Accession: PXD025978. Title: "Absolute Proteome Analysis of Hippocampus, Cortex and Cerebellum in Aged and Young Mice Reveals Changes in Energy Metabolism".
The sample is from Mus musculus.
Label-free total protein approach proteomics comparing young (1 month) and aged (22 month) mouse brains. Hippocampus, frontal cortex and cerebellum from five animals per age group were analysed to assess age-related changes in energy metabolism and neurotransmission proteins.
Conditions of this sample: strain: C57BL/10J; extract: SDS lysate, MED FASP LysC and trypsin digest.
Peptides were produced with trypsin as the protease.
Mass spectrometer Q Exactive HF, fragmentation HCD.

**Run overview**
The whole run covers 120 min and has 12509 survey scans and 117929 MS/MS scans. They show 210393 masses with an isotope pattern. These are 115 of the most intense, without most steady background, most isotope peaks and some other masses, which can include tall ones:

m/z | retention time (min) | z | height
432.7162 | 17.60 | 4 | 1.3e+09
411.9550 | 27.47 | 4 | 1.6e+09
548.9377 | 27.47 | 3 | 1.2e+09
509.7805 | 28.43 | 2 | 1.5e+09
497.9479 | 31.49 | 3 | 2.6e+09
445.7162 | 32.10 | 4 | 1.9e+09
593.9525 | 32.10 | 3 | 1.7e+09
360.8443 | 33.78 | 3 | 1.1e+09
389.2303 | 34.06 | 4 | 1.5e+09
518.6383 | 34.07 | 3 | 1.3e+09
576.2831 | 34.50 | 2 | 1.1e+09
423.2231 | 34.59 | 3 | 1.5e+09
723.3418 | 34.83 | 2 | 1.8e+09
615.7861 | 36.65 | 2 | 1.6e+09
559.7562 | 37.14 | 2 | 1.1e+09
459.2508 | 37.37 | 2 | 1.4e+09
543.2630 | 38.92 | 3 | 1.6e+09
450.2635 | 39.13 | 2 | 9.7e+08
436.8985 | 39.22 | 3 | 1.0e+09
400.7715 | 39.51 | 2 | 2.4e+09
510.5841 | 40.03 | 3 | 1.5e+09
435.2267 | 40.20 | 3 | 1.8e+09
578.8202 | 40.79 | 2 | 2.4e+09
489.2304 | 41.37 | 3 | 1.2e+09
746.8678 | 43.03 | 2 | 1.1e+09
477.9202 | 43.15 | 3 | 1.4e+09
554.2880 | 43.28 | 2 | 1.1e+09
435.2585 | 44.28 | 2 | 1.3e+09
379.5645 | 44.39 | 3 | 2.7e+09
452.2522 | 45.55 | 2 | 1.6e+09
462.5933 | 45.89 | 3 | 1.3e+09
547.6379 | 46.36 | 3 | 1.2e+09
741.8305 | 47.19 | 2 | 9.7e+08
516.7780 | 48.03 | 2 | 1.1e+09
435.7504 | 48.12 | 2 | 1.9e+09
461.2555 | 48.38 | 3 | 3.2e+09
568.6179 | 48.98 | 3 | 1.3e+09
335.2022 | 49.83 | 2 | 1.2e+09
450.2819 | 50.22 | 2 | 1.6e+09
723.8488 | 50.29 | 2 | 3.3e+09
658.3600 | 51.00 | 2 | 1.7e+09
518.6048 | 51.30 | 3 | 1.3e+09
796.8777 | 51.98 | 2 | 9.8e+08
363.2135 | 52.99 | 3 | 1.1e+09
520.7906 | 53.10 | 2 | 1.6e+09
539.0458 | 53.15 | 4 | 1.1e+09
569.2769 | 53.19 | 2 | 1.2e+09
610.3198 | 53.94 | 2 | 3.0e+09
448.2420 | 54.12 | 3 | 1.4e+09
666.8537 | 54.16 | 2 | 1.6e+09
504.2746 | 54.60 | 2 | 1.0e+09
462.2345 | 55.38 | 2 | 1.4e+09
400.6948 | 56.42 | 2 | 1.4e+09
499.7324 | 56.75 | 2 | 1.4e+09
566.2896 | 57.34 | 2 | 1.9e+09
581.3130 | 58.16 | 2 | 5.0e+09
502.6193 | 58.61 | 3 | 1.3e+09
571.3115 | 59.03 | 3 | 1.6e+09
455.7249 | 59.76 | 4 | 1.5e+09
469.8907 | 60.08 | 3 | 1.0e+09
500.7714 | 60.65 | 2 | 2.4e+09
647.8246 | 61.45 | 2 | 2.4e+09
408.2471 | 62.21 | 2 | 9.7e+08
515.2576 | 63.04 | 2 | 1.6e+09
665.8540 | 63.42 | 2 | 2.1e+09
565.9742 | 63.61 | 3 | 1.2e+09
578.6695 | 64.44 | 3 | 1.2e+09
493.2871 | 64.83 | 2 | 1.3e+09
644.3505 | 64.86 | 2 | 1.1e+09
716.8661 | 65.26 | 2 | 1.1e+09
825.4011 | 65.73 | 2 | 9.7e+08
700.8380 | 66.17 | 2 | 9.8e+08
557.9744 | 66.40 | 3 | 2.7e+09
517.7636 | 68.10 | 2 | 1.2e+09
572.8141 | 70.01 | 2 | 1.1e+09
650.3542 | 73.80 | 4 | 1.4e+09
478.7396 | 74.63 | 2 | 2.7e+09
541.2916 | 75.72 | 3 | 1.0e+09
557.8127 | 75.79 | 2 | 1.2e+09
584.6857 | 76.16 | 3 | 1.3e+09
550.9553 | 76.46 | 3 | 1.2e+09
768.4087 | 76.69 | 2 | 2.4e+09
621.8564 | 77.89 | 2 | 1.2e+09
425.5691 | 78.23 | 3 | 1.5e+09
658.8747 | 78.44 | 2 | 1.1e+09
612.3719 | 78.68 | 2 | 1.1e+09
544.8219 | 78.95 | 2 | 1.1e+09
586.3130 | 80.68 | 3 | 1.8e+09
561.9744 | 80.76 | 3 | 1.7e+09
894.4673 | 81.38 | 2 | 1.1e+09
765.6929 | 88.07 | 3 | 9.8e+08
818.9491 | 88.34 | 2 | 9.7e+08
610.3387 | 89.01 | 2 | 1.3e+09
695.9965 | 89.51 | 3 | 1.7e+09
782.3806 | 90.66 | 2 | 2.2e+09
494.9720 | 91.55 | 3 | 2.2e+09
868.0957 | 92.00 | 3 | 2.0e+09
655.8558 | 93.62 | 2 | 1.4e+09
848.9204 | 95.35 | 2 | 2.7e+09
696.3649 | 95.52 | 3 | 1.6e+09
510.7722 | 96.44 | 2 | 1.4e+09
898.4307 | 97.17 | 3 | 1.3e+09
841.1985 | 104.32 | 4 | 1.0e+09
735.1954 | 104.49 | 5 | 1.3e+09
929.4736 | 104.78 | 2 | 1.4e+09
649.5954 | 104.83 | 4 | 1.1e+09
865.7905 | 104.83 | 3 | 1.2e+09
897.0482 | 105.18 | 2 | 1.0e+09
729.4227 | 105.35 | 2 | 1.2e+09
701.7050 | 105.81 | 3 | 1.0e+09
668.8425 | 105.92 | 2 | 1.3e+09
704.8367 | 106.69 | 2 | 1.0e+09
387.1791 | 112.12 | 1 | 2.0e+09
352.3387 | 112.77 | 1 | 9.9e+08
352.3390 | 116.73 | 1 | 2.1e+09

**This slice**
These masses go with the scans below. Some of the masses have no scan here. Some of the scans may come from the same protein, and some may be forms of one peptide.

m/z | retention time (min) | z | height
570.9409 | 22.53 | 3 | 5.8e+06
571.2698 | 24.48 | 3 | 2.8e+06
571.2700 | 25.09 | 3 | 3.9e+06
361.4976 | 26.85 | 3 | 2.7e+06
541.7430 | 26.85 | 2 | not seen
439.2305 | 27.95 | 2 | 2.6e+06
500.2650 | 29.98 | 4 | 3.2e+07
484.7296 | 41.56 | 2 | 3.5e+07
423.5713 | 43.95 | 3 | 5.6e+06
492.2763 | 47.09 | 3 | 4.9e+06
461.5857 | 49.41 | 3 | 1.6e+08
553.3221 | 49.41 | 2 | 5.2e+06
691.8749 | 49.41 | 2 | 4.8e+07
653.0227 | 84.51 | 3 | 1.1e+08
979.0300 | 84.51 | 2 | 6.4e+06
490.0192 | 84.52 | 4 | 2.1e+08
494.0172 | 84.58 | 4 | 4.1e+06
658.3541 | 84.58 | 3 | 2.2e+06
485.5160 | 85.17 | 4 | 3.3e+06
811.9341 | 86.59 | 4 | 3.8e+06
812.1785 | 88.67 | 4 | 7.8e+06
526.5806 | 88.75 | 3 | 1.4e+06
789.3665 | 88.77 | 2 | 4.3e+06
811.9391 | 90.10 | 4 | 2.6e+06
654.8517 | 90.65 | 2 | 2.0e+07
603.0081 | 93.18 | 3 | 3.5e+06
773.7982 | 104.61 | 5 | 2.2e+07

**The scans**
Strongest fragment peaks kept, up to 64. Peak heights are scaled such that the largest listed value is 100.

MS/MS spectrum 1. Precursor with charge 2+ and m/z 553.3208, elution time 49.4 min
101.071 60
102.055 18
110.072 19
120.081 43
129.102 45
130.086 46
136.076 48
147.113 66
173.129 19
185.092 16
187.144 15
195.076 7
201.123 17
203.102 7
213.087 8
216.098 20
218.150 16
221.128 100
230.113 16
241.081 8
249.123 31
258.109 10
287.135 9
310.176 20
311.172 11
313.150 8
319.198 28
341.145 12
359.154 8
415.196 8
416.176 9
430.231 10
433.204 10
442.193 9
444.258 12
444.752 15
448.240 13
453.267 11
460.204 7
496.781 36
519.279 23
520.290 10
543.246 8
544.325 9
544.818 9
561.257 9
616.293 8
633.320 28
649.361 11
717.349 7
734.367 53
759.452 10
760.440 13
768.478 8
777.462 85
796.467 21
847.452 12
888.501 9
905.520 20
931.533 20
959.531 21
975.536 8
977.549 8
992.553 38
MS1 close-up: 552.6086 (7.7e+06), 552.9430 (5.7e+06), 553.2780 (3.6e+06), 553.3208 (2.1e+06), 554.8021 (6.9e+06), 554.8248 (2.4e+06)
Peak identities: y6 at 777.46; y1 at 147.11; imm(Q) at 101.07; imm(Y) at 136.08; y1-NH3 at 130.09; y1-H2O at 129.10; y8 at 992.55; y8^2 at 496.78; b7 at 796.47; b8 at 959.53; int SQ at 216.10; a8 at 931.53; y2 at 310.18; y7 at 905.52; a2 at 173.13; b2 at 201.12; y7-NH3^2 at 444.75; y6-NH3 at 760.44; y7-H2O^2 at 444.26; y7^2 at 453.27; b3-H2O at 311.17; y6-H2O at 759.45; y7-NH3 at 888.50; int SQP at 313.15
Interpretation: LSQPRLTYK
Assignment confidence: almost certain, 99%

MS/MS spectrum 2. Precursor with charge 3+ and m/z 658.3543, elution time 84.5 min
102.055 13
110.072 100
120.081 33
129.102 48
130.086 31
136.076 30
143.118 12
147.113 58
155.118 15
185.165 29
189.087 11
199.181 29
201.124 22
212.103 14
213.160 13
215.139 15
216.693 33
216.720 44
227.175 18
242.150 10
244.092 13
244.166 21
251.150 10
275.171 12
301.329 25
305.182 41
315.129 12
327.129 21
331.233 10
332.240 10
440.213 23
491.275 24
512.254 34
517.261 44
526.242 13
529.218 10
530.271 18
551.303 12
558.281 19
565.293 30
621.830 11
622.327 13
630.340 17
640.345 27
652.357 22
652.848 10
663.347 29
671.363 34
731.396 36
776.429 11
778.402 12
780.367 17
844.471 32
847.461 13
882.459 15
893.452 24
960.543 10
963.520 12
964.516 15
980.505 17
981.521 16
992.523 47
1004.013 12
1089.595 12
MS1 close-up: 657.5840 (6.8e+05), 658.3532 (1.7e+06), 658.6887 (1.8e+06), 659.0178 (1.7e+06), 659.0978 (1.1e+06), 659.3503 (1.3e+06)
Peak identities: imm(H) at 110.07; y1 at 147.11; y1-H2O at 129.10; b8 at 992.52; y5 at 517.26; y3 at 305.18; y7 at 731.40; imm(F) at 120.08; y8 at 844.47; y1-NH3 at 130.09; imm(Y) at 136.08; b9^2 at 565.29; b11-H2O^2 at 663.35; int IV-CO at 185.17; y9^2 at 491.28; b7 at 893.45; prec-H2O^3 at 652.36; b6 at 780.37; y6 at 630.34; y9 at 981.52; y9-NH3 at 964.52; int LT at 215.14; int IV at 213.16; b10^2 M+1 at 622.33; imm(E) at 102.06; y9-H2O at 963.52; b10^2 at 621.83; int HL at 251.15
Interpretation: FP(+15.99)RYAEIVHLTLPDGTK
Assignment confidence: more likely than not, 70%

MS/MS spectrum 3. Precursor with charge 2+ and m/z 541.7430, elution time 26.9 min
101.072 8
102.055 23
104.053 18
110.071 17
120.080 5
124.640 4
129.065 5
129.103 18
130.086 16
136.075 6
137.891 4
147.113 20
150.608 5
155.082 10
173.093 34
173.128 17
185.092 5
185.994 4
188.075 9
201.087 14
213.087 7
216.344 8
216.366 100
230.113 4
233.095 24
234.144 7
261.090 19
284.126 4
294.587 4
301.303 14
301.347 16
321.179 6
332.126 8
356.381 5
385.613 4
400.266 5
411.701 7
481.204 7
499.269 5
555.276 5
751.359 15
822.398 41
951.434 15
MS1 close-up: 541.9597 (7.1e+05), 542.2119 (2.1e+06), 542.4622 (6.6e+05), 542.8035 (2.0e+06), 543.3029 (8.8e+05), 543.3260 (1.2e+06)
Peak identities: y7 at 822.40; a2 at 233.10; imm(E) at 102.06; y1 at 147.11; b2 at 261.09; imm(M) at 104.05; y1-H2O at 129.10; y1-NH3 at 130.09; y6 at 751.36; y8 at 951.43; b3 at 332.13; y7^2 at 411.70
Interpretation: MEACMDRVK
Assignment confidence: highly likely, 95%

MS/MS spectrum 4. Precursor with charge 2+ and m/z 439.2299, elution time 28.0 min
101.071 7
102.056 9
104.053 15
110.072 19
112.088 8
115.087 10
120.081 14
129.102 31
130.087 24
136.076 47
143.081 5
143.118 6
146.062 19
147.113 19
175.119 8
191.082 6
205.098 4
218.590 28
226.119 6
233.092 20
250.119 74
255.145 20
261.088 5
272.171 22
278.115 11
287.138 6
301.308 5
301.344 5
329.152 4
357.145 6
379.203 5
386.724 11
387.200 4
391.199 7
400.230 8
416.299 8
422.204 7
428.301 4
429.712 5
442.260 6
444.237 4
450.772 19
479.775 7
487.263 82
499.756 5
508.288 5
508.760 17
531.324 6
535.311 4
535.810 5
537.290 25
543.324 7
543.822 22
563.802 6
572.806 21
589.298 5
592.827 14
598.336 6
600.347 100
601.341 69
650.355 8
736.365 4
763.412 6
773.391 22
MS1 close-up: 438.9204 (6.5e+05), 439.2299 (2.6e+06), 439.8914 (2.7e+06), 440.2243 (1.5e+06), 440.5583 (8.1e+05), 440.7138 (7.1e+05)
Peak identities: y5 at 600.35; y4 at 487.26; a2 at 250.12; imm(Y) at 136.08; y2 at 272.17; y2-NH3 at 255.15; b2 at 278.12; y3 at 400.23; y1 at 175.12; imm(R-NH3) at 112.09; imm(Q) at 101.07; b3 at 391.20; y6 at 763.41; b2-NH3 at 261.09
Interpretation: NYLSQPR
Assignment confidence: almost certain, 99%

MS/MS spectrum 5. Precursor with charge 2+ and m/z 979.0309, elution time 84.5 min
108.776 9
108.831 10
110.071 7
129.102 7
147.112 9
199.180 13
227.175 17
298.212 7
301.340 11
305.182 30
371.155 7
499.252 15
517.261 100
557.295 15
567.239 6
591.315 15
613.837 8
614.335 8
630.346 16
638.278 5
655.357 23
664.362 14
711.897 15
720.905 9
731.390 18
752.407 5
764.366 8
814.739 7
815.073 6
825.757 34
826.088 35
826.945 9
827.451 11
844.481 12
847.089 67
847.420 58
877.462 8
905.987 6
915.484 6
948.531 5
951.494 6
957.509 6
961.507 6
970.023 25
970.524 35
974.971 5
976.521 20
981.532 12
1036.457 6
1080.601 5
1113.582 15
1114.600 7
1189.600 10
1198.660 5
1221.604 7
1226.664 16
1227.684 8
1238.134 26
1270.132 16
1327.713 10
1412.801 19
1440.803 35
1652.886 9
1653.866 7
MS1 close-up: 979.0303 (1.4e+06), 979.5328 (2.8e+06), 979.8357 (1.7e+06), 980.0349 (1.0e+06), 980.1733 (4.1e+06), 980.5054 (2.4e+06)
Peak identities: y5 at 517.26; b12 at 1440.80; prec-NH3^2 at 970.52; y3 at 305.18; prec-H2O^2 at 970.02; b11-H2O^2 at 655.36; b8 at 976.52; a12 at 1412.80; y7 at 731.39; b10 at 1226.66; y6 at 630.35; y5-H2O at 499.25; b12-H2O^2 at 711.90; b9 at 1113.58; b9^2 at 557.30; b11^2 at 664.36; y8 at 844.48; y9 at 981.53; y8-NH3 at 827.45; b11 at 1327.71; b14^2 at 826.95; y1 at 147.11; b12^2 at 720.91; b14 at 1652.89; b10^2 M+1 at 614.34; b10^2 at 613.84; b7 at 877.46; b6 at 764.37; int PDGT at 371.16; imm(H) at 110.07; y1-H2O at 129.10; b16^2 at 905.99; a8 at 948.53; y10 at 1080.60
Interpretation: FPRYAEIVHLTLPDGTK
Assignment confidence: almost certain, 99%

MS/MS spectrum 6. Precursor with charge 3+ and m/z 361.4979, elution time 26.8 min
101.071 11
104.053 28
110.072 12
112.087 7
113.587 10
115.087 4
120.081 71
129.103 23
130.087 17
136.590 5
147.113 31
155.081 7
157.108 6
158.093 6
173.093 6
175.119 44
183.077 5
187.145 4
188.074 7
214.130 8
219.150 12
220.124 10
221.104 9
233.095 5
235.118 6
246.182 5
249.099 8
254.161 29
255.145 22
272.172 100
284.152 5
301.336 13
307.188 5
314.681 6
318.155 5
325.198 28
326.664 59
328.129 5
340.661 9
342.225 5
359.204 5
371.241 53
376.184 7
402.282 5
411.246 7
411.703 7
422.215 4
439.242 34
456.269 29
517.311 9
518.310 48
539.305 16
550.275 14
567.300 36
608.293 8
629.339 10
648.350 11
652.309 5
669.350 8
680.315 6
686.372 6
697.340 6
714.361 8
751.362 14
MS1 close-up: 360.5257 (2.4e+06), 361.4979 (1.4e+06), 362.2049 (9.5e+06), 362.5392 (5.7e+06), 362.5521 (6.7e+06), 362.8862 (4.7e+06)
The same neutral mass as scan 3, at another charge and at about the same time. The peaks in common include scan 3's y1, y6 and y7^2.
Peak identities: y1 at 147.11; imm(M) at 104.05; y1-H2O at 129.10; y1-NH3 at 130.09; y6 at 751.36; y5 at 648.35; y4 at 517.31; y6^2 at 376.18; y7^2 at 411.70; imm(R-NH3) at 112.09; y3 at 402.28; a2 at 233.10; y2 at 246.18
Interpretation: MEACMDRVK
Assignment confidence: highly likely, 90%
Apparently also in the isolation window: RPANQFVPR (3+, m/z 362.21): y1 at 175.12; b2 at 254.16; y2 at 272.17; b3 at 325.20; y3 at 371.24; b4 at 439.24; y4 at 518.31; b5 at 567.30

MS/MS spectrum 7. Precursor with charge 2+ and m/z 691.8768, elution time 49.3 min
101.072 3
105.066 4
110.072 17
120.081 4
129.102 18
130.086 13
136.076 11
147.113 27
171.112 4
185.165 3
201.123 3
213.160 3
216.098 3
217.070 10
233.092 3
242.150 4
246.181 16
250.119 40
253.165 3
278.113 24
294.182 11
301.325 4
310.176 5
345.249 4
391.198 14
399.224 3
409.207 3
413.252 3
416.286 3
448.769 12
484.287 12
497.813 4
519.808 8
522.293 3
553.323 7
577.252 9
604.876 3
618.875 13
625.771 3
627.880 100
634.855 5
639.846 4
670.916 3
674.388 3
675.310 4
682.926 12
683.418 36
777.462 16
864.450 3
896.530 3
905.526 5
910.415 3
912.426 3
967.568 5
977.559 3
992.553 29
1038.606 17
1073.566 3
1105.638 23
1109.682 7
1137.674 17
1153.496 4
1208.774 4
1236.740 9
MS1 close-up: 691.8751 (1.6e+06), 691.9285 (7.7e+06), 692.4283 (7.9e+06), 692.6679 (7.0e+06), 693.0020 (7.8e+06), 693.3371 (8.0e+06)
Relative to scan 1, the neutral mass is about 277.11 Da heavier. The two peak together, so the shorter may have broken off the longer in the ion source. Shared peaks include scan 1's y1, y2, y6, y7 and y8. Moved by the same mass: scan 1's b7 to 1073.57 (b9 here).
Peak identities: a2 at 250.12; y8 at 992.55; y1 at 147.11; b2 at 278.11; y9 at 1105.64; y1-H2O at 129.10; y6 at 777.46; b3 at 391.20; y1-NH3 at 130.09; imm(Y) at 136.08; y9^2 at 553.32; y10^2 at 634.86; y2 at 310.18; y7 at 905.53; imm(Q) at 101.07; b9 at 1073.57
Interpretation: NYLSQPRLTYK
Assignment confidence: almost certain, 99%

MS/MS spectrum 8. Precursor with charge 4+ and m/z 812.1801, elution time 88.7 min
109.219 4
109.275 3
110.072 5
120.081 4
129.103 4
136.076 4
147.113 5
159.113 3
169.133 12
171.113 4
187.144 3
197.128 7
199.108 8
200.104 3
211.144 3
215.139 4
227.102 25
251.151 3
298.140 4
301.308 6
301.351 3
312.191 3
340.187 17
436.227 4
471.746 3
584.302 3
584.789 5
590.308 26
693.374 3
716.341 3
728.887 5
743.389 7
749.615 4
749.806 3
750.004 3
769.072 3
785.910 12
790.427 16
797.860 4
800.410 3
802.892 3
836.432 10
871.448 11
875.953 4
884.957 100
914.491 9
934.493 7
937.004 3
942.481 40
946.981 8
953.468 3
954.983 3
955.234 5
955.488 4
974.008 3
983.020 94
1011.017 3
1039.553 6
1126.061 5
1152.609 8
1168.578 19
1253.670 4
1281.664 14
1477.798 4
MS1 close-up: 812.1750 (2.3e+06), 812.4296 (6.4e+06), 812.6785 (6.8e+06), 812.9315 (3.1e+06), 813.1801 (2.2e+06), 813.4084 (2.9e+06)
Peak identities: y18^2 at 884.96; y20^2 at 983.02; b10 at 942.48; y18^3 at 590.31; int PE at 227.10; b12 at 1168.58; int PEL at 340.19; b13 at 1281.66; int PV-CO at 169.13; y16^2 at 785.91; b9 at 871.45; y17^2 at 836.43; a10 at 914.49; int PT at 199.11; y23^2 at 1152.61; y19^2 at 934.49; b7 at 743.39; int PV at 197.13; y14^2 at 728.89; b12^2 at 584.79; b15 at 1477.80; a13 at 1253.67; b9^2 at 436.23; y18-H2O^2 at 875.95; int APE at 298.14; int GI at 171.11; b10^2 at 471.75; int QA at 200.10; y20-H2O^2 at 974.01; int LP at 211.14; y21^3 at 693.37; b8 at 800.41
Interpretation: AMRGIVN(+0.98)GAAPELPVPTGGPMAGAREQALAVSR
Assignment confidence: highly likely, 85%

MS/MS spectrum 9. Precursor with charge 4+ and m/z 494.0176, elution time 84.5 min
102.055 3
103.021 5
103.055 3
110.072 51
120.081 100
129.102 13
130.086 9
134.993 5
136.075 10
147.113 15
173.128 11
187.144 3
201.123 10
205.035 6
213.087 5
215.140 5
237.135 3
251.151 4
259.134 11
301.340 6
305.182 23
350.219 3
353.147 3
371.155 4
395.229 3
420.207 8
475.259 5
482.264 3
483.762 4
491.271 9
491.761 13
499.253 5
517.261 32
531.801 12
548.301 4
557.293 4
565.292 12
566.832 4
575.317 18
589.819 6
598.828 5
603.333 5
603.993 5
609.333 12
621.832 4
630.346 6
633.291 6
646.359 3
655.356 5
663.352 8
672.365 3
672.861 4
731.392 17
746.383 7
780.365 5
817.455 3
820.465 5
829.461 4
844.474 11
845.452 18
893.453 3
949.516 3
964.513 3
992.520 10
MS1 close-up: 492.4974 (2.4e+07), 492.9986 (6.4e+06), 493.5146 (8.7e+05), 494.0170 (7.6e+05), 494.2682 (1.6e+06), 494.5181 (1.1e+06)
Against scan 5, this peptide measures about 15.99 Da heavier. The peaks in common include scan 5's y1, y3, y5, y6, y7 and y8. Shifted by that mass, divided by the ion's charge: scan 5's b6 to 780.37, b7 to 893.45, b8 to 992.52, b9^2 to 565.29, b10^2 to 621.83.
Peak identities: imm(F) at 120.08; imm(H) at 110.07; y5 at 517.26; y3 at 305.18; y7 at 731.39; y1 at 147.11; y1-H2O at 129.10; b9^2 at 565.29; y16^3 at 609.33; y10-H2O^2 at 531.80; y8 at 844.47; y5^2 at 259.13; b8 at 992.52; imm(Y) at 136.08; y9^2 at 491.27; y1-NH3 at 130.09; b11-H2O^2 at 663.35; y4 at 420.21; int P(+15.99)RYAEI at 746.38; y6 at 630.35; int LT at 215.14; y5-H2O at 499.25; int PD at 213.09; b6 at 780.37; int PDGT at 371.16; b10^2 at 621.83; int HL at 251.15; b11^2 M+1 at 672.86; b7 at 893.45; y9-H2O^2 at 482.26; b11^2 at 672.37; y9-NH3 at 964.51; imm(E) at 102.06; int LT-CO at 187.14; int VH at 237.14; int IVH at 350.22
Interpretation: FP(+15.99)RYAEIVHLTLPDGTK
Assignment confidence: more likely than not, 65%

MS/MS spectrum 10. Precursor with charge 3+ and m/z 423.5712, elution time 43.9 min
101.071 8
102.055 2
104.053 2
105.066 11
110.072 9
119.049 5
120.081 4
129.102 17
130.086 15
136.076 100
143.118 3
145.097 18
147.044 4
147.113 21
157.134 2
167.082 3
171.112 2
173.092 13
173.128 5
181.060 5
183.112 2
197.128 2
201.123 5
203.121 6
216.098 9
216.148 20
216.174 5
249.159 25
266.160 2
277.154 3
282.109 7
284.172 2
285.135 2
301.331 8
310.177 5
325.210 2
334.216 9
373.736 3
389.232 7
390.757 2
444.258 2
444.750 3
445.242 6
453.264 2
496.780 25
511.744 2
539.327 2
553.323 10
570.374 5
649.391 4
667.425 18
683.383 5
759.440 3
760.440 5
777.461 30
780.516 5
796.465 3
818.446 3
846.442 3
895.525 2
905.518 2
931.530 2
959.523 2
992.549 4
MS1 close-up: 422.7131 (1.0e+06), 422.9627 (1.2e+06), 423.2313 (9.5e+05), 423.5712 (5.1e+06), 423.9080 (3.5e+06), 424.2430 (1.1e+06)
Relative to scan 7, this peptide measures about 114.05 Da lighter. Shared peaks include that scan's y1, y2, y6, y7, y8 and y9^2. Moved by the same mass: scan 7's b3 to 277.15 (b2 here), b9 to 959.52 (b8 here).
Peak identities: imm(Y) at 136.08; y6 at 777.46; y8^2 at 496.78; a2 at 249.16; y1 at 147.11; y1-H2O at 129.10; y1-NH3 at 130.09; y9^2 at 553.32; int SQ at 216.10; imm(Q) at 101.07; y6^2 at 389.23; int LS at 201.12; y2 at 310.18; int LS-CO at 173.13; y6-NH3 at 760.44; y8 at 992.55; y6-H2O at 759.44; b2 at 277.15; y7-NH3^2 at 444.75; y7 at 905.52; int LS-H2O at 183.11; b8 at 959.52; a8 at 931.53; y7-H2O^2 at 444.26; y7^2 at 453.26
Interpretation: YLSQPRLTYK
Assignment confidence: almost certain, 99%

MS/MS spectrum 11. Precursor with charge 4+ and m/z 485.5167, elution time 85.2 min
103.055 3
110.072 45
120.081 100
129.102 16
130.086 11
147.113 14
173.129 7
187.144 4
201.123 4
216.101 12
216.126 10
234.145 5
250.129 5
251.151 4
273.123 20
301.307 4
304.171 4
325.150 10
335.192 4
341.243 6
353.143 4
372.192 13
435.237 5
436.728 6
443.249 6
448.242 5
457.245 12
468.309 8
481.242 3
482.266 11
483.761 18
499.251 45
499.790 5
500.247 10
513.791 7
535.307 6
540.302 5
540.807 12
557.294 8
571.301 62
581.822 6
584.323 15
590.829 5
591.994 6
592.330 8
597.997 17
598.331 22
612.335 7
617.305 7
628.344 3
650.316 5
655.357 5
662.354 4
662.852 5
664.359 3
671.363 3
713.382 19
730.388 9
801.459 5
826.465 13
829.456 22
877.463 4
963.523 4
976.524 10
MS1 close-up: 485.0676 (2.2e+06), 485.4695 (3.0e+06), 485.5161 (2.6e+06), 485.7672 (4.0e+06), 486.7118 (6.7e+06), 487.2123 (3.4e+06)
Relative to scan 5, this peptide measures about 18.01 Da lighter. The peaks in common include scan 5's b7, b8, b9^2, b11^2 and y1. Shifted by that mass: scan 5's y5 to 499.25, y6 to 612.34, y7 to 713.38, y8 to 826.47, y9 to 963.52.
Peak identities: imm(F) at 120.08; imm(H) at 110.07; y5 at 499.25; y16^3 M+1 at 598.33; y7 at 713.38; y16^3 at 598.00; y1-H2O at 129.10; y1 at 147.11; y8 at 826.47; y1-NH3 at 130.09; y9^2 at 482.27; b8 at 976.52; int PRYAEI at 730.39; b9^2 at 557.29; y6 at 612.34; int PRYAE at 617.31; y5^2 at 250.13; b11-H2O^2 at 655.36; y9 at 963.52; int HL at 251.15; int PD(-18.01)GT at 353.14; b7 at 877.46; y5-H2O at 481.24; b11^2 at 664.36
Interpretation: FPRYAEIVHLTLPD(-18.01)GTK
Assignment confidence: about even, 60%
Runners-up: FPRYAEIVHLTLPDGT(-18.01)K [less likely, 30%]

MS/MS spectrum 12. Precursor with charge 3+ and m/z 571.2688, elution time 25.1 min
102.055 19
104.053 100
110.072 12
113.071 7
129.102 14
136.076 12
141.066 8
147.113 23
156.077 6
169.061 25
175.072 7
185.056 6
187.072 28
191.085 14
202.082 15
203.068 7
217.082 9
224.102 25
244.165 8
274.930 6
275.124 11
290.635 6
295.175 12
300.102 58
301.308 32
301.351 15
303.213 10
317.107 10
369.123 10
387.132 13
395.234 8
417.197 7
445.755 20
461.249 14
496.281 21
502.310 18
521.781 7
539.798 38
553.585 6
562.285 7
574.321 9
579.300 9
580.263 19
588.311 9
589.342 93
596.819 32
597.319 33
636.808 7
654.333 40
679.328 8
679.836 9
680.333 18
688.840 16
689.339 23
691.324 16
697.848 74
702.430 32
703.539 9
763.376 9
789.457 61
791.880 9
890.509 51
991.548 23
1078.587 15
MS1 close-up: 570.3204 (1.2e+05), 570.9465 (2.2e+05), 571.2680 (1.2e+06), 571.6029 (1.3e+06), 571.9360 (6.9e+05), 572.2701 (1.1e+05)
Peak identities: imm(M) at 104.05; y5 at 589.34; y13^2 at 697.85; y7 at 789.46; b3-H2O at 300.10; y8 at 890.51; y12^2 at 654.33; y10^2 at 539.80; y11^2 M+1 at 597.32; y11^2 at 596.82; y6 at 702.43; b2 at 187.07; b2-H2O at 169.06; y1 at 147.11; y9 at 991.55; y13-NH3^2 at 689.34; y9^2 at 496.28; y8^2 at 445.76; a1 at 102.06; y4 at 502.31; y13-H2O^2 at 688.84; int NS at 202.08; y10 at 1078.59; y1-H2O at 129.10; b4-H2O at 387.13; y5^2 at 295.18; y2 at 303.21; int SN(+0.98)N at 317.11; y15^2 at 791.88; y14^2 at 763.38; y11-NH3^2 at 588.31; y7^2 at 395.23; int SN(+0.98)-CO at 175.07; int SN(+0.98) at 203.07; int SN(+0.98)-H2O at 185.06
Interpretation: EGMSN(+0.98)NSTTSISQARK
Assignment confidence: more likely than not, 70%
Runners-up: EGMSNN(+0.98)STTSISQARK [less likely, 30%]

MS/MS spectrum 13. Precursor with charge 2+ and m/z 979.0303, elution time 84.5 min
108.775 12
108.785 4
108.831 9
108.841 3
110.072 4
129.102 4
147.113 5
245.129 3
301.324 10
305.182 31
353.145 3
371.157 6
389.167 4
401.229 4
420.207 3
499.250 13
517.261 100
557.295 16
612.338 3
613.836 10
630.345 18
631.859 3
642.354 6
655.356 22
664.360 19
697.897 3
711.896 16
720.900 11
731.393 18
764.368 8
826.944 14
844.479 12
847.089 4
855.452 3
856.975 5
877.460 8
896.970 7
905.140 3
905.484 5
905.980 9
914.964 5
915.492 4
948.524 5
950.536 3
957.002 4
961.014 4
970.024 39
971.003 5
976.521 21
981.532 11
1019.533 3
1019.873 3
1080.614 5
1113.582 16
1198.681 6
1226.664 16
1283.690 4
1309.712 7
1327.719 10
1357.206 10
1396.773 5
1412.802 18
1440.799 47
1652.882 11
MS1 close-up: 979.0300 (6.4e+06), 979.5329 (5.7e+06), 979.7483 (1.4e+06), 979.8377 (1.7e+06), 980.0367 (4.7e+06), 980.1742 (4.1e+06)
Same precursor as scan 5 and at about the same time. Shared peaks include scan 5's y1, y3, y5, y6, y7, y8, y9 and y10.
Peak identities: y5 at 517.26; b12 at 1440.80; prec-H2O^2 at 970.02; y3 at 305.18; b11-H2O^2 at 655.36; b8 at 976.52; b11^2 at 664.36; a12 at 1412.80; y6 at 630.35; y7 at 731.39; b10 at 1226.66; b9^2 at 557.30; b12-H2O^2 at 711.90; b9 at 1113.58; b14^2 at 826.94; y5-H2O at 499.25; y8 at 844.48; y9 at 981.53; b12^2 at 720.90; b14 at 1652.88; b11 at 1327.72; b10^2 at 613.84; b16^2 at 905.98; b6 at 764.37; b7 at 877.46; b16-H2O^2 at 896.97; b11-H2O at 1309.71; int PDGT at 371.16; a8 at 948.52; y1 at 147.11; y10 at 1080.61; y15^2 at 856.98; y16^2 at 905.48; imm(H) at 110.07; y1-H2O at 129.10; b3 at 401.23; y4 at 420.21; b15^2 at 855.45; b2 at 245.13; y6-H2O at 612.34
Interpretation: FPRYAEIVHLTLPDGTK
Assignment confidence: almost certain, 99%

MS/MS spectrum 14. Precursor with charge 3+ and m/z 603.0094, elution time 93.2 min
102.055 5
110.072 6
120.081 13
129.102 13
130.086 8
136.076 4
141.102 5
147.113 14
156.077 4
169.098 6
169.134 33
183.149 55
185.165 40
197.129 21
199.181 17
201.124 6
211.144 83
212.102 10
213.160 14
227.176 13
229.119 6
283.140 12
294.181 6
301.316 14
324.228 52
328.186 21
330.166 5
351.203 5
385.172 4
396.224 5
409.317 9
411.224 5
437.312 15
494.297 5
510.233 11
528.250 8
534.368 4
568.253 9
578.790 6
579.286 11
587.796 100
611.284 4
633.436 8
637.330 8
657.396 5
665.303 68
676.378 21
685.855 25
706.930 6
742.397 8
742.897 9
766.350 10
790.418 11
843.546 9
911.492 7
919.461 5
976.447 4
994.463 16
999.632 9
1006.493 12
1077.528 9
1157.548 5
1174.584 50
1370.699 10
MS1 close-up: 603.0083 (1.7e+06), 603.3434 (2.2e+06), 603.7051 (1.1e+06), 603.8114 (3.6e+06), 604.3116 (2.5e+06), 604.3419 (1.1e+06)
Peak identities: y10^2 at 587.80; b2 at 211.14; a2 at 183.15; b3 at 324.23; y10 at 1174.58; int PV-CO at 169.13; y12^2 at 685.86; int PV at 197.13; y5 at 676.38; int LI-CO at 199.18; b4 at 437.31; y1 at 147.11; int LI at 227.18; imm(F) at 120.08; y1-H2O at 129.10; y8 at 1006.49; y10-NH3^2 at 579.29; y6 at 790.42; int NP at 212.10; y12 at 1370.70; a4 at 409.32; y9 at 1077.53; y13^2 M+1 at 742.90; b6 at 633.44; y13^2 at 742.40; y1-NH3 at 130.09; y11^2 at 637.33; int PVP at 294.18; int PA at 169.10; y10-H2O^2 at 578.79; int PA-CO at 141.10; imm(E) at 102.06; y10-NH3 at 1157.55; y7 at 919.46; b5 at 534.37; int PASE at 385.17
Interpretation: PLIIPVPASENPFREK
Assignment confidence: almost certain, 99%

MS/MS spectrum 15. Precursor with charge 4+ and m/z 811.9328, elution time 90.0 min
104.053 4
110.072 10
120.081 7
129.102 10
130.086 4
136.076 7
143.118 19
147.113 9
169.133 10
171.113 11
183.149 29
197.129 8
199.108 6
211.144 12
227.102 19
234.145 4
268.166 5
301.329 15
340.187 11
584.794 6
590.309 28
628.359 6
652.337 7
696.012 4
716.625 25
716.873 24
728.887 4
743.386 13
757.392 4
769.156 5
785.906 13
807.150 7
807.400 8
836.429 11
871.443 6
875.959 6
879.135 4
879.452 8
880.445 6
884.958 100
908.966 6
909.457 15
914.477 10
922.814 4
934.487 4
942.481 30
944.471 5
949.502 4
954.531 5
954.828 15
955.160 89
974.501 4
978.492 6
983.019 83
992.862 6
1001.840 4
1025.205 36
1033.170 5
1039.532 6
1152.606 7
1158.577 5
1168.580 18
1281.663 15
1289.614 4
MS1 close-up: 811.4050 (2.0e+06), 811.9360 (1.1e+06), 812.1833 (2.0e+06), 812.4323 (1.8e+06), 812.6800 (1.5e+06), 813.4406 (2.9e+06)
Compared with scan 8, this peptide measures about 0.99 Da lighter. Recurring here: scan 8's y14^2, y16^2, y17^2, y18^2, y18^3, y19^2, y20^2 and y23^2.
Peak identities: y18^2 at 884.96; y20^2 at 983.02; y18^3 at 590.31; y16^2 at 785.91; y17^2 at 836.43; int PEL at 340.19; y23^2 at 1152.61; y18-H2O^2 at 875.96; b6 at 628.36; y20-NH3^2 at 974.50; y19^2 at 934.49; imm(M) at 104.05; y15^2 at 757.39; y14^2 at 728.89
Interpretation: AMRGIVNGAAPELPVPTGGPMAGAREQALAVSR
Assignment confidence: highly likely, 90%

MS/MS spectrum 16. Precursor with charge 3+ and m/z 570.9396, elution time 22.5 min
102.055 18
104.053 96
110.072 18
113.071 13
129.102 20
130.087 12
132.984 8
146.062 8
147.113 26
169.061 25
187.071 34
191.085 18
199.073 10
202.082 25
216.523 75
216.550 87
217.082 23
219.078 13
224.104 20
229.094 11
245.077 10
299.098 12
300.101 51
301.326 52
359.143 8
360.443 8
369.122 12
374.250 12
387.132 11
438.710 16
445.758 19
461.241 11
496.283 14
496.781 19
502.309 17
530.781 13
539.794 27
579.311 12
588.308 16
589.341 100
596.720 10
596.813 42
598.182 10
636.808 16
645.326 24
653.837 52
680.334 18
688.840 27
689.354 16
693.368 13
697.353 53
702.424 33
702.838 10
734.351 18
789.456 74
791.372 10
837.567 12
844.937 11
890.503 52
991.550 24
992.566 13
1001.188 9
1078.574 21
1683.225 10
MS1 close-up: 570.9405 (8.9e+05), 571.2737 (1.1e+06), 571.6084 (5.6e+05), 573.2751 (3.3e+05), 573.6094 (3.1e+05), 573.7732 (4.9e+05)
Peak identities: y5 at 589.34; imm(M) at 104.05; y7 at 789.46; y13^2 at 697.35; y12^2 at 653.84; y8 at 890.50; b3-H2O at 300.10; y11^2 at 596.81; b2 at 187.07; y6 at 702.42; y10^2 at 539.79; y13-NH3^2 at 688.84; y1 at 147.11; b2-H2O at 169.06; int SN at 202.08; y12-NH3^2 at 645.33; y9 at 991.55; y10 at 1078.57; y1-H2O at 129.10; y8^2 at 445.76; a1 at 102.06; int MS-CO at 191.09; y4 at 502.31; y11-NH3^2 at 588.31; y9^2 at 496.28; int MS at 219.08; y1-NH3 at 130.09; y3 at 374.25; b4-H2O at 387.13; int NN at 229.09
Interpretation: EGMSNNSTTSISQARK
Assignment confidence: almost certain, 99%

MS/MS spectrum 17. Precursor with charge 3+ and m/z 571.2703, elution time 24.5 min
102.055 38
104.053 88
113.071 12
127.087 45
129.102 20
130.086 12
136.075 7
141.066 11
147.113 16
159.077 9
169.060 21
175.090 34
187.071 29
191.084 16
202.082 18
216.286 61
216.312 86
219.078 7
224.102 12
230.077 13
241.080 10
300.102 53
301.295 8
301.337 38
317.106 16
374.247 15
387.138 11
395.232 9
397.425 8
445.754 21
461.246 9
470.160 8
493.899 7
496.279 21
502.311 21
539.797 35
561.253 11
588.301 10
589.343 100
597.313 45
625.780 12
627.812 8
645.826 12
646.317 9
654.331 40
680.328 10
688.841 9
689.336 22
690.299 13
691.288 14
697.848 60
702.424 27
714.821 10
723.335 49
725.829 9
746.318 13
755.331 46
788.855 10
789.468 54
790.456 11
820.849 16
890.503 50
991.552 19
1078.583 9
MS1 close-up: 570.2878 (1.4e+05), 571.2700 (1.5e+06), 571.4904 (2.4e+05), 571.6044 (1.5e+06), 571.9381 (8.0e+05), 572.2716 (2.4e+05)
Relative to scan 16, the neutral mass is about 0.99 Da heavier. Recurring here: scan 16's y6, y7, y8, y8^2, y9, y9^2, y10 and y10^2. Moved by the same mass, divided by the ion's charge: scan 16's y11^2 to 597.31, y12^2 to 654.33, y13^2 to 697.85.
Peak identities: y5 at 589.34; imm(M) at 104.05; y13^2 at 697.85; y7 at 789.47; b3-H2O at 300.10; y8 at 890.50; y11^2 at 597.31; y12^2 at 654.33; a1 at 102.06; y10^2 at 539.80; b2 at 187.07; y6 at 702.42; y13-NH3^2 at 689.34; y8^2 at 445.75; b2-H2O at 169.06; y9^2 at 496.28; y4 at 502.31; y1-H2O at 129.10; y9 at 991.55; int SN at 202.08; int SNN(+0.98) at 317.11; int MS-CO at 191.08; y1 at 147.11; y3 at 374.25; int NN(+0.98) at 230.08; y1-NH3 at 130.09; y12-NH3^2 at 645.83; b4-H2O at 387.14; y11-H2O^2 at 588.30; y7^2 at 395.23; a2 at 159.08; y10 at 1078.58; y13-H2O^2 at 688.84; int MS at 219.08
Interpretation: EGMSNN(+0.98)STTSISQARK
Assignment confidence: highly likely, 90%
Runners-up: EGMSN(+0.98)NSTTSISQARK [less likely, 5%]

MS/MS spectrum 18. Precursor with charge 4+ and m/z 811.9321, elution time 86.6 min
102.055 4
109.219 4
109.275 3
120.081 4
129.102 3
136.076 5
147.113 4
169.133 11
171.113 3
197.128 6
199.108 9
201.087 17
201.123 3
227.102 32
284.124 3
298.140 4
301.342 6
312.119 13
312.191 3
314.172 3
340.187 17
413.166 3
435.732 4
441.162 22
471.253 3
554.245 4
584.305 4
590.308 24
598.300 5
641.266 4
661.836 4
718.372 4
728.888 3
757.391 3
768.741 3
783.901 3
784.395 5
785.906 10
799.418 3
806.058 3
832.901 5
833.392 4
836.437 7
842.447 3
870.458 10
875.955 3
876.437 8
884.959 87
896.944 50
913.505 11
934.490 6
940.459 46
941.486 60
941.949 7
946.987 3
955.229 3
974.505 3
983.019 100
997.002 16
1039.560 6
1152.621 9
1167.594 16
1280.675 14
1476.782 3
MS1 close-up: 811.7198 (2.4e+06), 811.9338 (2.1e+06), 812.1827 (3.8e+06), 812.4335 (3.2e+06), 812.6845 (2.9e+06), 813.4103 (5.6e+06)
Same precursor as scan 15, but 3 min earlier. The peaks in common include that scan's y15^2, y16^2, y17^2, y18^2, y18^3, y19^2, y20^2 and y23^2.
Peak identities: y20^2 at 983.02; y18^2 at 884.96; b10 at 941.49; int PE at 227.10; y18^3 at 590.31; int PEL at 340.19; b12 at 1167.59; b13 at 1280.68; int PV-CO at 169.13; a10 at 913.51; y16^2 at 785.91; b9 at 870.46; y23^2 at 1152.62; int PT at 199.11; y18-NH3^2 at 876.44; y17^2 at 836.44; y19^2 at 934.49; y21^2 at 1039.56; int PV at 197.13; b12^2 at 584.31; b9^2 at 435.73; int APE at 298.14; imm(E) at 102.06; int GI at 171.11; y15^2 at 757.39; y14^2 at 728.89; y20-NH3^2 at 974.51; b10^2 at 471.25; b15 at 1476.78; b8 at 799.42; y18-H2O^2 at 875.96; y23^3 at 768.74
Interpretation: AMRGIVNGAAPELPVPTGGPMAGAREQALAVSR
Assignment confidence: highly likely, 90%

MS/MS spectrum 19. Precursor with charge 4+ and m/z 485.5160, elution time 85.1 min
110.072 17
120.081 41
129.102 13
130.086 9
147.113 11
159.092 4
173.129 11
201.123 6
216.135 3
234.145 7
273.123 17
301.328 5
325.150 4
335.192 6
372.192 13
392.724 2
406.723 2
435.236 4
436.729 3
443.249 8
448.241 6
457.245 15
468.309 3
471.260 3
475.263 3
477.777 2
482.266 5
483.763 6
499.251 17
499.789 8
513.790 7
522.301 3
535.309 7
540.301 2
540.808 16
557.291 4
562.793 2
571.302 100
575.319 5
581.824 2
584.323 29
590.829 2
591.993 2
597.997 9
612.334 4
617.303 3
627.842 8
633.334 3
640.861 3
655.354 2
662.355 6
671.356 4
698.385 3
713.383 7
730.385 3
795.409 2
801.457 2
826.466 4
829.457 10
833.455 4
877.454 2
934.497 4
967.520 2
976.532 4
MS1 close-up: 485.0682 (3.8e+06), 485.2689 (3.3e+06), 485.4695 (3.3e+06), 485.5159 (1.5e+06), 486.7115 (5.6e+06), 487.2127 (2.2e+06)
Relative to scan 13, the neutral mass is about 18.01 Da lighter. Shared peaks include scan 13's b7, b8, b9^2 and y1. Moved by the same mass: that scan's y5 to 499.25, y6 to 612.33, y7 to 713.38, y8 to 826.47.
Peak identities: imm(F) at 120.08; y5 at 499.25; imm(H) at 110.07; y1-H2O at 129.10; y1 at 147.11; y1-NH3 at 130.09; y16^3 at 598.00; y7 at 713.38; y9^2 at 482.27; b9^2 at 557.29; y8 at 826.47; b8 at 976.53; y6 at 612.33; int PRYAE at 617.30; int PRYAEI at 730.39; b7 at 877.45; b11-H2O^2 at 655.35
Interpretation: FPRYAEIVHLTLPD(-18.01)GTK
Assignment confidence: about even, 55%
Runners-up: FPRYAEIVHLTLPDGT(-18.01)K [less likely, 30%]

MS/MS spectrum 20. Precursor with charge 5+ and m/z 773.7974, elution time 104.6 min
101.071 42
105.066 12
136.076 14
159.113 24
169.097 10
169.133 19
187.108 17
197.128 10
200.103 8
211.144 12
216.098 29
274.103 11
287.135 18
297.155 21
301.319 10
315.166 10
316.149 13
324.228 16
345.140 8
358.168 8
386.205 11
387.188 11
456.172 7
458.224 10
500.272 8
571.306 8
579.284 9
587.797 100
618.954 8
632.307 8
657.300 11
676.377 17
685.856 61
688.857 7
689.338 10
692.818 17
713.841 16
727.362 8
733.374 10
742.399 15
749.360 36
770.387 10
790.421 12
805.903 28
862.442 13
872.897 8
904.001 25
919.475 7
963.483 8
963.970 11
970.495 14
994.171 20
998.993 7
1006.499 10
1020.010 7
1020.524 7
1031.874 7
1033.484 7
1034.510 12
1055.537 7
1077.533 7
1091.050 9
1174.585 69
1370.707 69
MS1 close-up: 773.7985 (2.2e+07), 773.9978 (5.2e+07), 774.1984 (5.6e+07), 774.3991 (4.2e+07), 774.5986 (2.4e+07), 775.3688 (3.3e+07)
Compared with scan 14, this peptide measures about 2057.94 Da heavier. Shared peaks include scan 14's y6, y8, y9, y10, y10^2, y12, y12^2 and y13^2.
Peak identities: y10^2 at 587.80; y12 at 1370.71; y10 at 1174.59; y12^2 at 685.86; imm(Q) at 101.07; int SQ at 216.10; y16^2 at 904.00; a2 at 159.11; b3-H2O at 297.16; y26^3 at 994.17; int PV-CO at 169.13; int SQA at 287.14; y5 at 676.38; b2 at 187.11; int PLI at 324.23; y13^2 at 742.40; imm(Y) at 136.08; y25^3 at 970.50; int SDL at 316.15; int PL at 211.14; y6 at 790.42; b4 at 386.21; int ASDL at 387.19; int ASD at 274.10; b3 at 315.17; int PV at 197.13; y8 at 1006.50; b2-H2O at 169.10; prec-NH3^5 at 770.39; y10-NH3^2 at 579.28; int AASD at 345.14; int QA at 200.10; y27^3 at 1031.87; y9 at 1077.53
Interpretation: VSQAASDLLAYCEAHVREDPLIIPVPASENPFREK
Assignment confidence: highly likely, 90%

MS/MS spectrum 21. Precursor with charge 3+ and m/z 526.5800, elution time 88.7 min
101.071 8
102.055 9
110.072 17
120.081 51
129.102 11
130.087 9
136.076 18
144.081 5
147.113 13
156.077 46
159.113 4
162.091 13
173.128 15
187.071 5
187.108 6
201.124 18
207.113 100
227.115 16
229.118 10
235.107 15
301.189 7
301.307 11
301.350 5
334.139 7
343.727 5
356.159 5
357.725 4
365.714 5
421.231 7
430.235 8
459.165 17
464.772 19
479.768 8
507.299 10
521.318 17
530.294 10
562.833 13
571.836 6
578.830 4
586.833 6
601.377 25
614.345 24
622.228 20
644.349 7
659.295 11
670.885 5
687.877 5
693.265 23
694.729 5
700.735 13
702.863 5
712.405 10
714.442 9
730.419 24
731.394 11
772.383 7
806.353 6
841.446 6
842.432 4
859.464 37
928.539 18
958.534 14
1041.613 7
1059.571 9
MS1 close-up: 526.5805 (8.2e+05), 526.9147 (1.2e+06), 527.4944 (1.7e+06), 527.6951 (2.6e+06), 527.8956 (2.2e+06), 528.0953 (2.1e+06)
Peak identities: y1 at 156.08; y6 at 693.27; y5 at 622.23; imm(Y) at 136.08; imm(H) at 110.07; y4 at 459.17; y2 at 227.12; b7 at 659.30; imm(E) at 102.06; imm(Q) at 101.07; b8 at 772.38; b2 at 187.11; y7 at 806.35; y3 at 356.16; a2 at 159.11
Interpretation: VSQAASDLLAYCEAH
Assignment confidence: almost certain, 99%

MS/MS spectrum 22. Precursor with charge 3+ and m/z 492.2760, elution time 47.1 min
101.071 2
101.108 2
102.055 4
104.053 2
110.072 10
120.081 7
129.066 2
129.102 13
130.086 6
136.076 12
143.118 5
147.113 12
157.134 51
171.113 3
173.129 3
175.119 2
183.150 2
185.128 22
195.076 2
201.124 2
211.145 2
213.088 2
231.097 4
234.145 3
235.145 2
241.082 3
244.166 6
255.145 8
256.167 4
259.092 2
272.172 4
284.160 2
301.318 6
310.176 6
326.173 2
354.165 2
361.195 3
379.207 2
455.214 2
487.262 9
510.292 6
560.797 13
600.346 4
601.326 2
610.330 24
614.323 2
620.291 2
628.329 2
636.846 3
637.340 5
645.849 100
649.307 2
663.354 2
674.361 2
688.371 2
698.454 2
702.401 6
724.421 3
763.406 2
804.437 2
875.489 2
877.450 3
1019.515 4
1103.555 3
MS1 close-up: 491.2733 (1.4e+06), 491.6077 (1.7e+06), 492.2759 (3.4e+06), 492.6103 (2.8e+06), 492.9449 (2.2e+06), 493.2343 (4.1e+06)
Compared with scan 4, this peptide measures about 597.36 Da heavier. The peaks in common include that scan's y1, y2, y4, y5 and y6.
Peak identities: y11^2 at 645.85; a2 at 157.13; y10^2 at 610.33; b2 at 185.13; y9^2 at 560.80; imm(Y) at 136.08; y4 at 487.26; y2-NH3 at 255.15; y11-NH3^2 at 637.34; int AV-CO at 143.12; b3 at 256.17; y5 at 600.35; y2 at 272.17; y11-H2O^2 at 636.85; y7 at 877.45; int LS-CO at 173.13; int AV at 171.11; y9-NH3 at 1103.56; y10-H2O^2 at 601.33; int LS at 201.12; imm(Q) at 101.07; y6 at 763.41; y1 at 175.12
Interpretation: ALAVSRNYLSQPR
Assignment confidence: almost certain, 99%

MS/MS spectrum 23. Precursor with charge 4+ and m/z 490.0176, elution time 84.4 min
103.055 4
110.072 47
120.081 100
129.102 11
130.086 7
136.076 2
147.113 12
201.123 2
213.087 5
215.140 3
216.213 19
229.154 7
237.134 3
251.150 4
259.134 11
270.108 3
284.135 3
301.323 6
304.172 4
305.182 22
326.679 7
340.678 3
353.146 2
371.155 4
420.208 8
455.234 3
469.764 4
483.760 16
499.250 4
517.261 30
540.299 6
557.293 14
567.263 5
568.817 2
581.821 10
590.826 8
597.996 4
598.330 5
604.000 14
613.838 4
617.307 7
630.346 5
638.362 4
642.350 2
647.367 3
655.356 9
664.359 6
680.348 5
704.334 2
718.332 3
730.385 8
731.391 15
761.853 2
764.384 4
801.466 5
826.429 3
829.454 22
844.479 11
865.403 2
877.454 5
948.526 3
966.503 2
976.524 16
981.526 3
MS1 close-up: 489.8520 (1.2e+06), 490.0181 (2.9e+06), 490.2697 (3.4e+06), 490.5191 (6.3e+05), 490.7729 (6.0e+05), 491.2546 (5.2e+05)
The same neutral mass as scan 13, at another charge and at about the same time. The peaks in common include that scan's y1, y3, y4, y5, y6, y7, y8 and y9.
Peak identities: imm(F) at 120.08; imm(H) at 110.07; y5 at 517.26; y3 at 305.18; b8 at 976.52; y7 at 731.39; y16^3 at 604.00; b9^2 at 557.29; y1 at 147.11; y8 at 844.48; y1-H2O at 129.10; y5^2 at 259.13; b11-H2O^2 at 655.36; int PRYAEI at 730.39; y4 at 420.21; y1-NH3 at 130.09; int PRYAE at 617.31; b11^2 at 664.36; int PD at 213.09; y6 at 630.35; b7 at 877.45; y5-H2O at 499.25; b10^2 at 613.84; int PDGT at 371.16; int HL at 251.15; int PDG at 270.11; int LT at 215.14; a8 at 948.53; y9 at 981.53; int VH at 237.13; imm(Y) at 136.08
Interpretation: FPRYAEIVHLTLPDGTK
Assignment confidence: almost certain, 99%

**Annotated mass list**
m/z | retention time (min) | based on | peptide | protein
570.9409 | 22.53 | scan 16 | EGMSNNSTTSISQARK | Gng4
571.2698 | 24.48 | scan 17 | EGMSNN(+0.98)STTSISQARK (site uncertain) | Gng4
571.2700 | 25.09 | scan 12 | EGMSN(+0.98)NSTTSISQARK (site uncertain) | Gng4
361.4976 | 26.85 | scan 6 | MEACMDRVK | Gng4
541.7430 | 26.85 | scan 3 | MEACMDRVK | Gng4
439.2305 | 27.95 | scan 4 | NYLSQPR | Atp6v1b2
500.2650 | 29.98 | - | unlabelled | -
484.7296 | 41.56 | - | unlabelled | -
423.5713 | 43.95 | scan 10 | YLSQPRLTYK | Atp6v1b2
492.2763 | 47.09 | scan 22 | ALAVSRNYLSQPR | Atp6v1b2
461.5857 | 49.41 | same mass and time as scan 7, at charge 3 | NYLSQPRLTYK | Atp6v1b2
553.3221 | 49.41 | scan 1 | LSQPRLTYK | Atp6v1b2
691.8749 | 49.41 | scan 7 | NYLSQPRLTYK | Atp6v1b2
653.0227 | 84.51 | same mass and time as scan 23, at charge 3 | FPRYAEIVHLTLPDGTK | Atp6v1b2
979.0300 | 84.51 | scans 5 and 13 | FPRYAEIVHLTLPDGTK | Atp6v1b2
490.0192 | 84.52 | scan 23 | FPRYAEIVHLTLPDGTK | Atp6v1b2
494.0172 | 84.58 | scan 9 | FP(+15.99)RYAEIVHLTLPDGTK (uncertain) | Atp6v1b2, if the peptide is right
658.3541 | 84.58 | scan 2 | FP(+15.99)RYAEIVHLTLPDGTK (uncertain) | Atp6v1b2, if the peptide is right
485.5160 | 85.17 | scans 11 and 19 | FPRYAEIVHLTLPD(-18.01)GTK (site uncertain) | Atp6v1b2
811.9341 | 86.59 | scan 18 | AMRGIVNGAAPELPVPTGGPMAGAREQALAVSR | Atp6v1b2
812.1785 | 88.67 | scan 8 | AMRGIVN(+0.98)GAAPELPVPTGGPMAGAREQALAVSR | Atp6v1b2
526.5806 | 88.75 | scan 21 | VSQAASDLLAYCEAH | Gng4
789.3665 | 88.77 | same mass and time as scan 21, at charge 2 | VSQAASDLLAYCEAH | Gng4
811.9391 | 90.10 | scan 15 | AMRGIVNGAAPELPVPTGGPMAGAREQALAVSR | Atp6v1b2
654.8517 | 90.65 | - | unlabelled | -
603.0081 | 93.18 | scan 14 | PLIIPVPASENPFREK | Gng4
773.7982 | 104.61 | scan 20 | VSQAASDLLAYCEAHVREDPLIIPVPASENPFREK | Gng4

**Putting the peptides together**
- Scans 1, 4, 5, 7, 8, 10, 11, 13, 15, 18, 19, 22 and 23: 7 peptides of V-type proton ATPase subunit B, brain isoform (Atp6v1b2, P62814). These scans cover residues 5-48 and 65-81 of its 511 residues. Scans 2 and 9 may belong here too.
- Scans 3, 6, 12, 14, 16, 17, 20 and 21: 5 peptides of Guanine nucleotide-binding protein G(I)/G(S)/G(O) subunit gamma-4 (Gng4, P50153). These scans cover residues 3-18 and 25-68 of its 75 residues.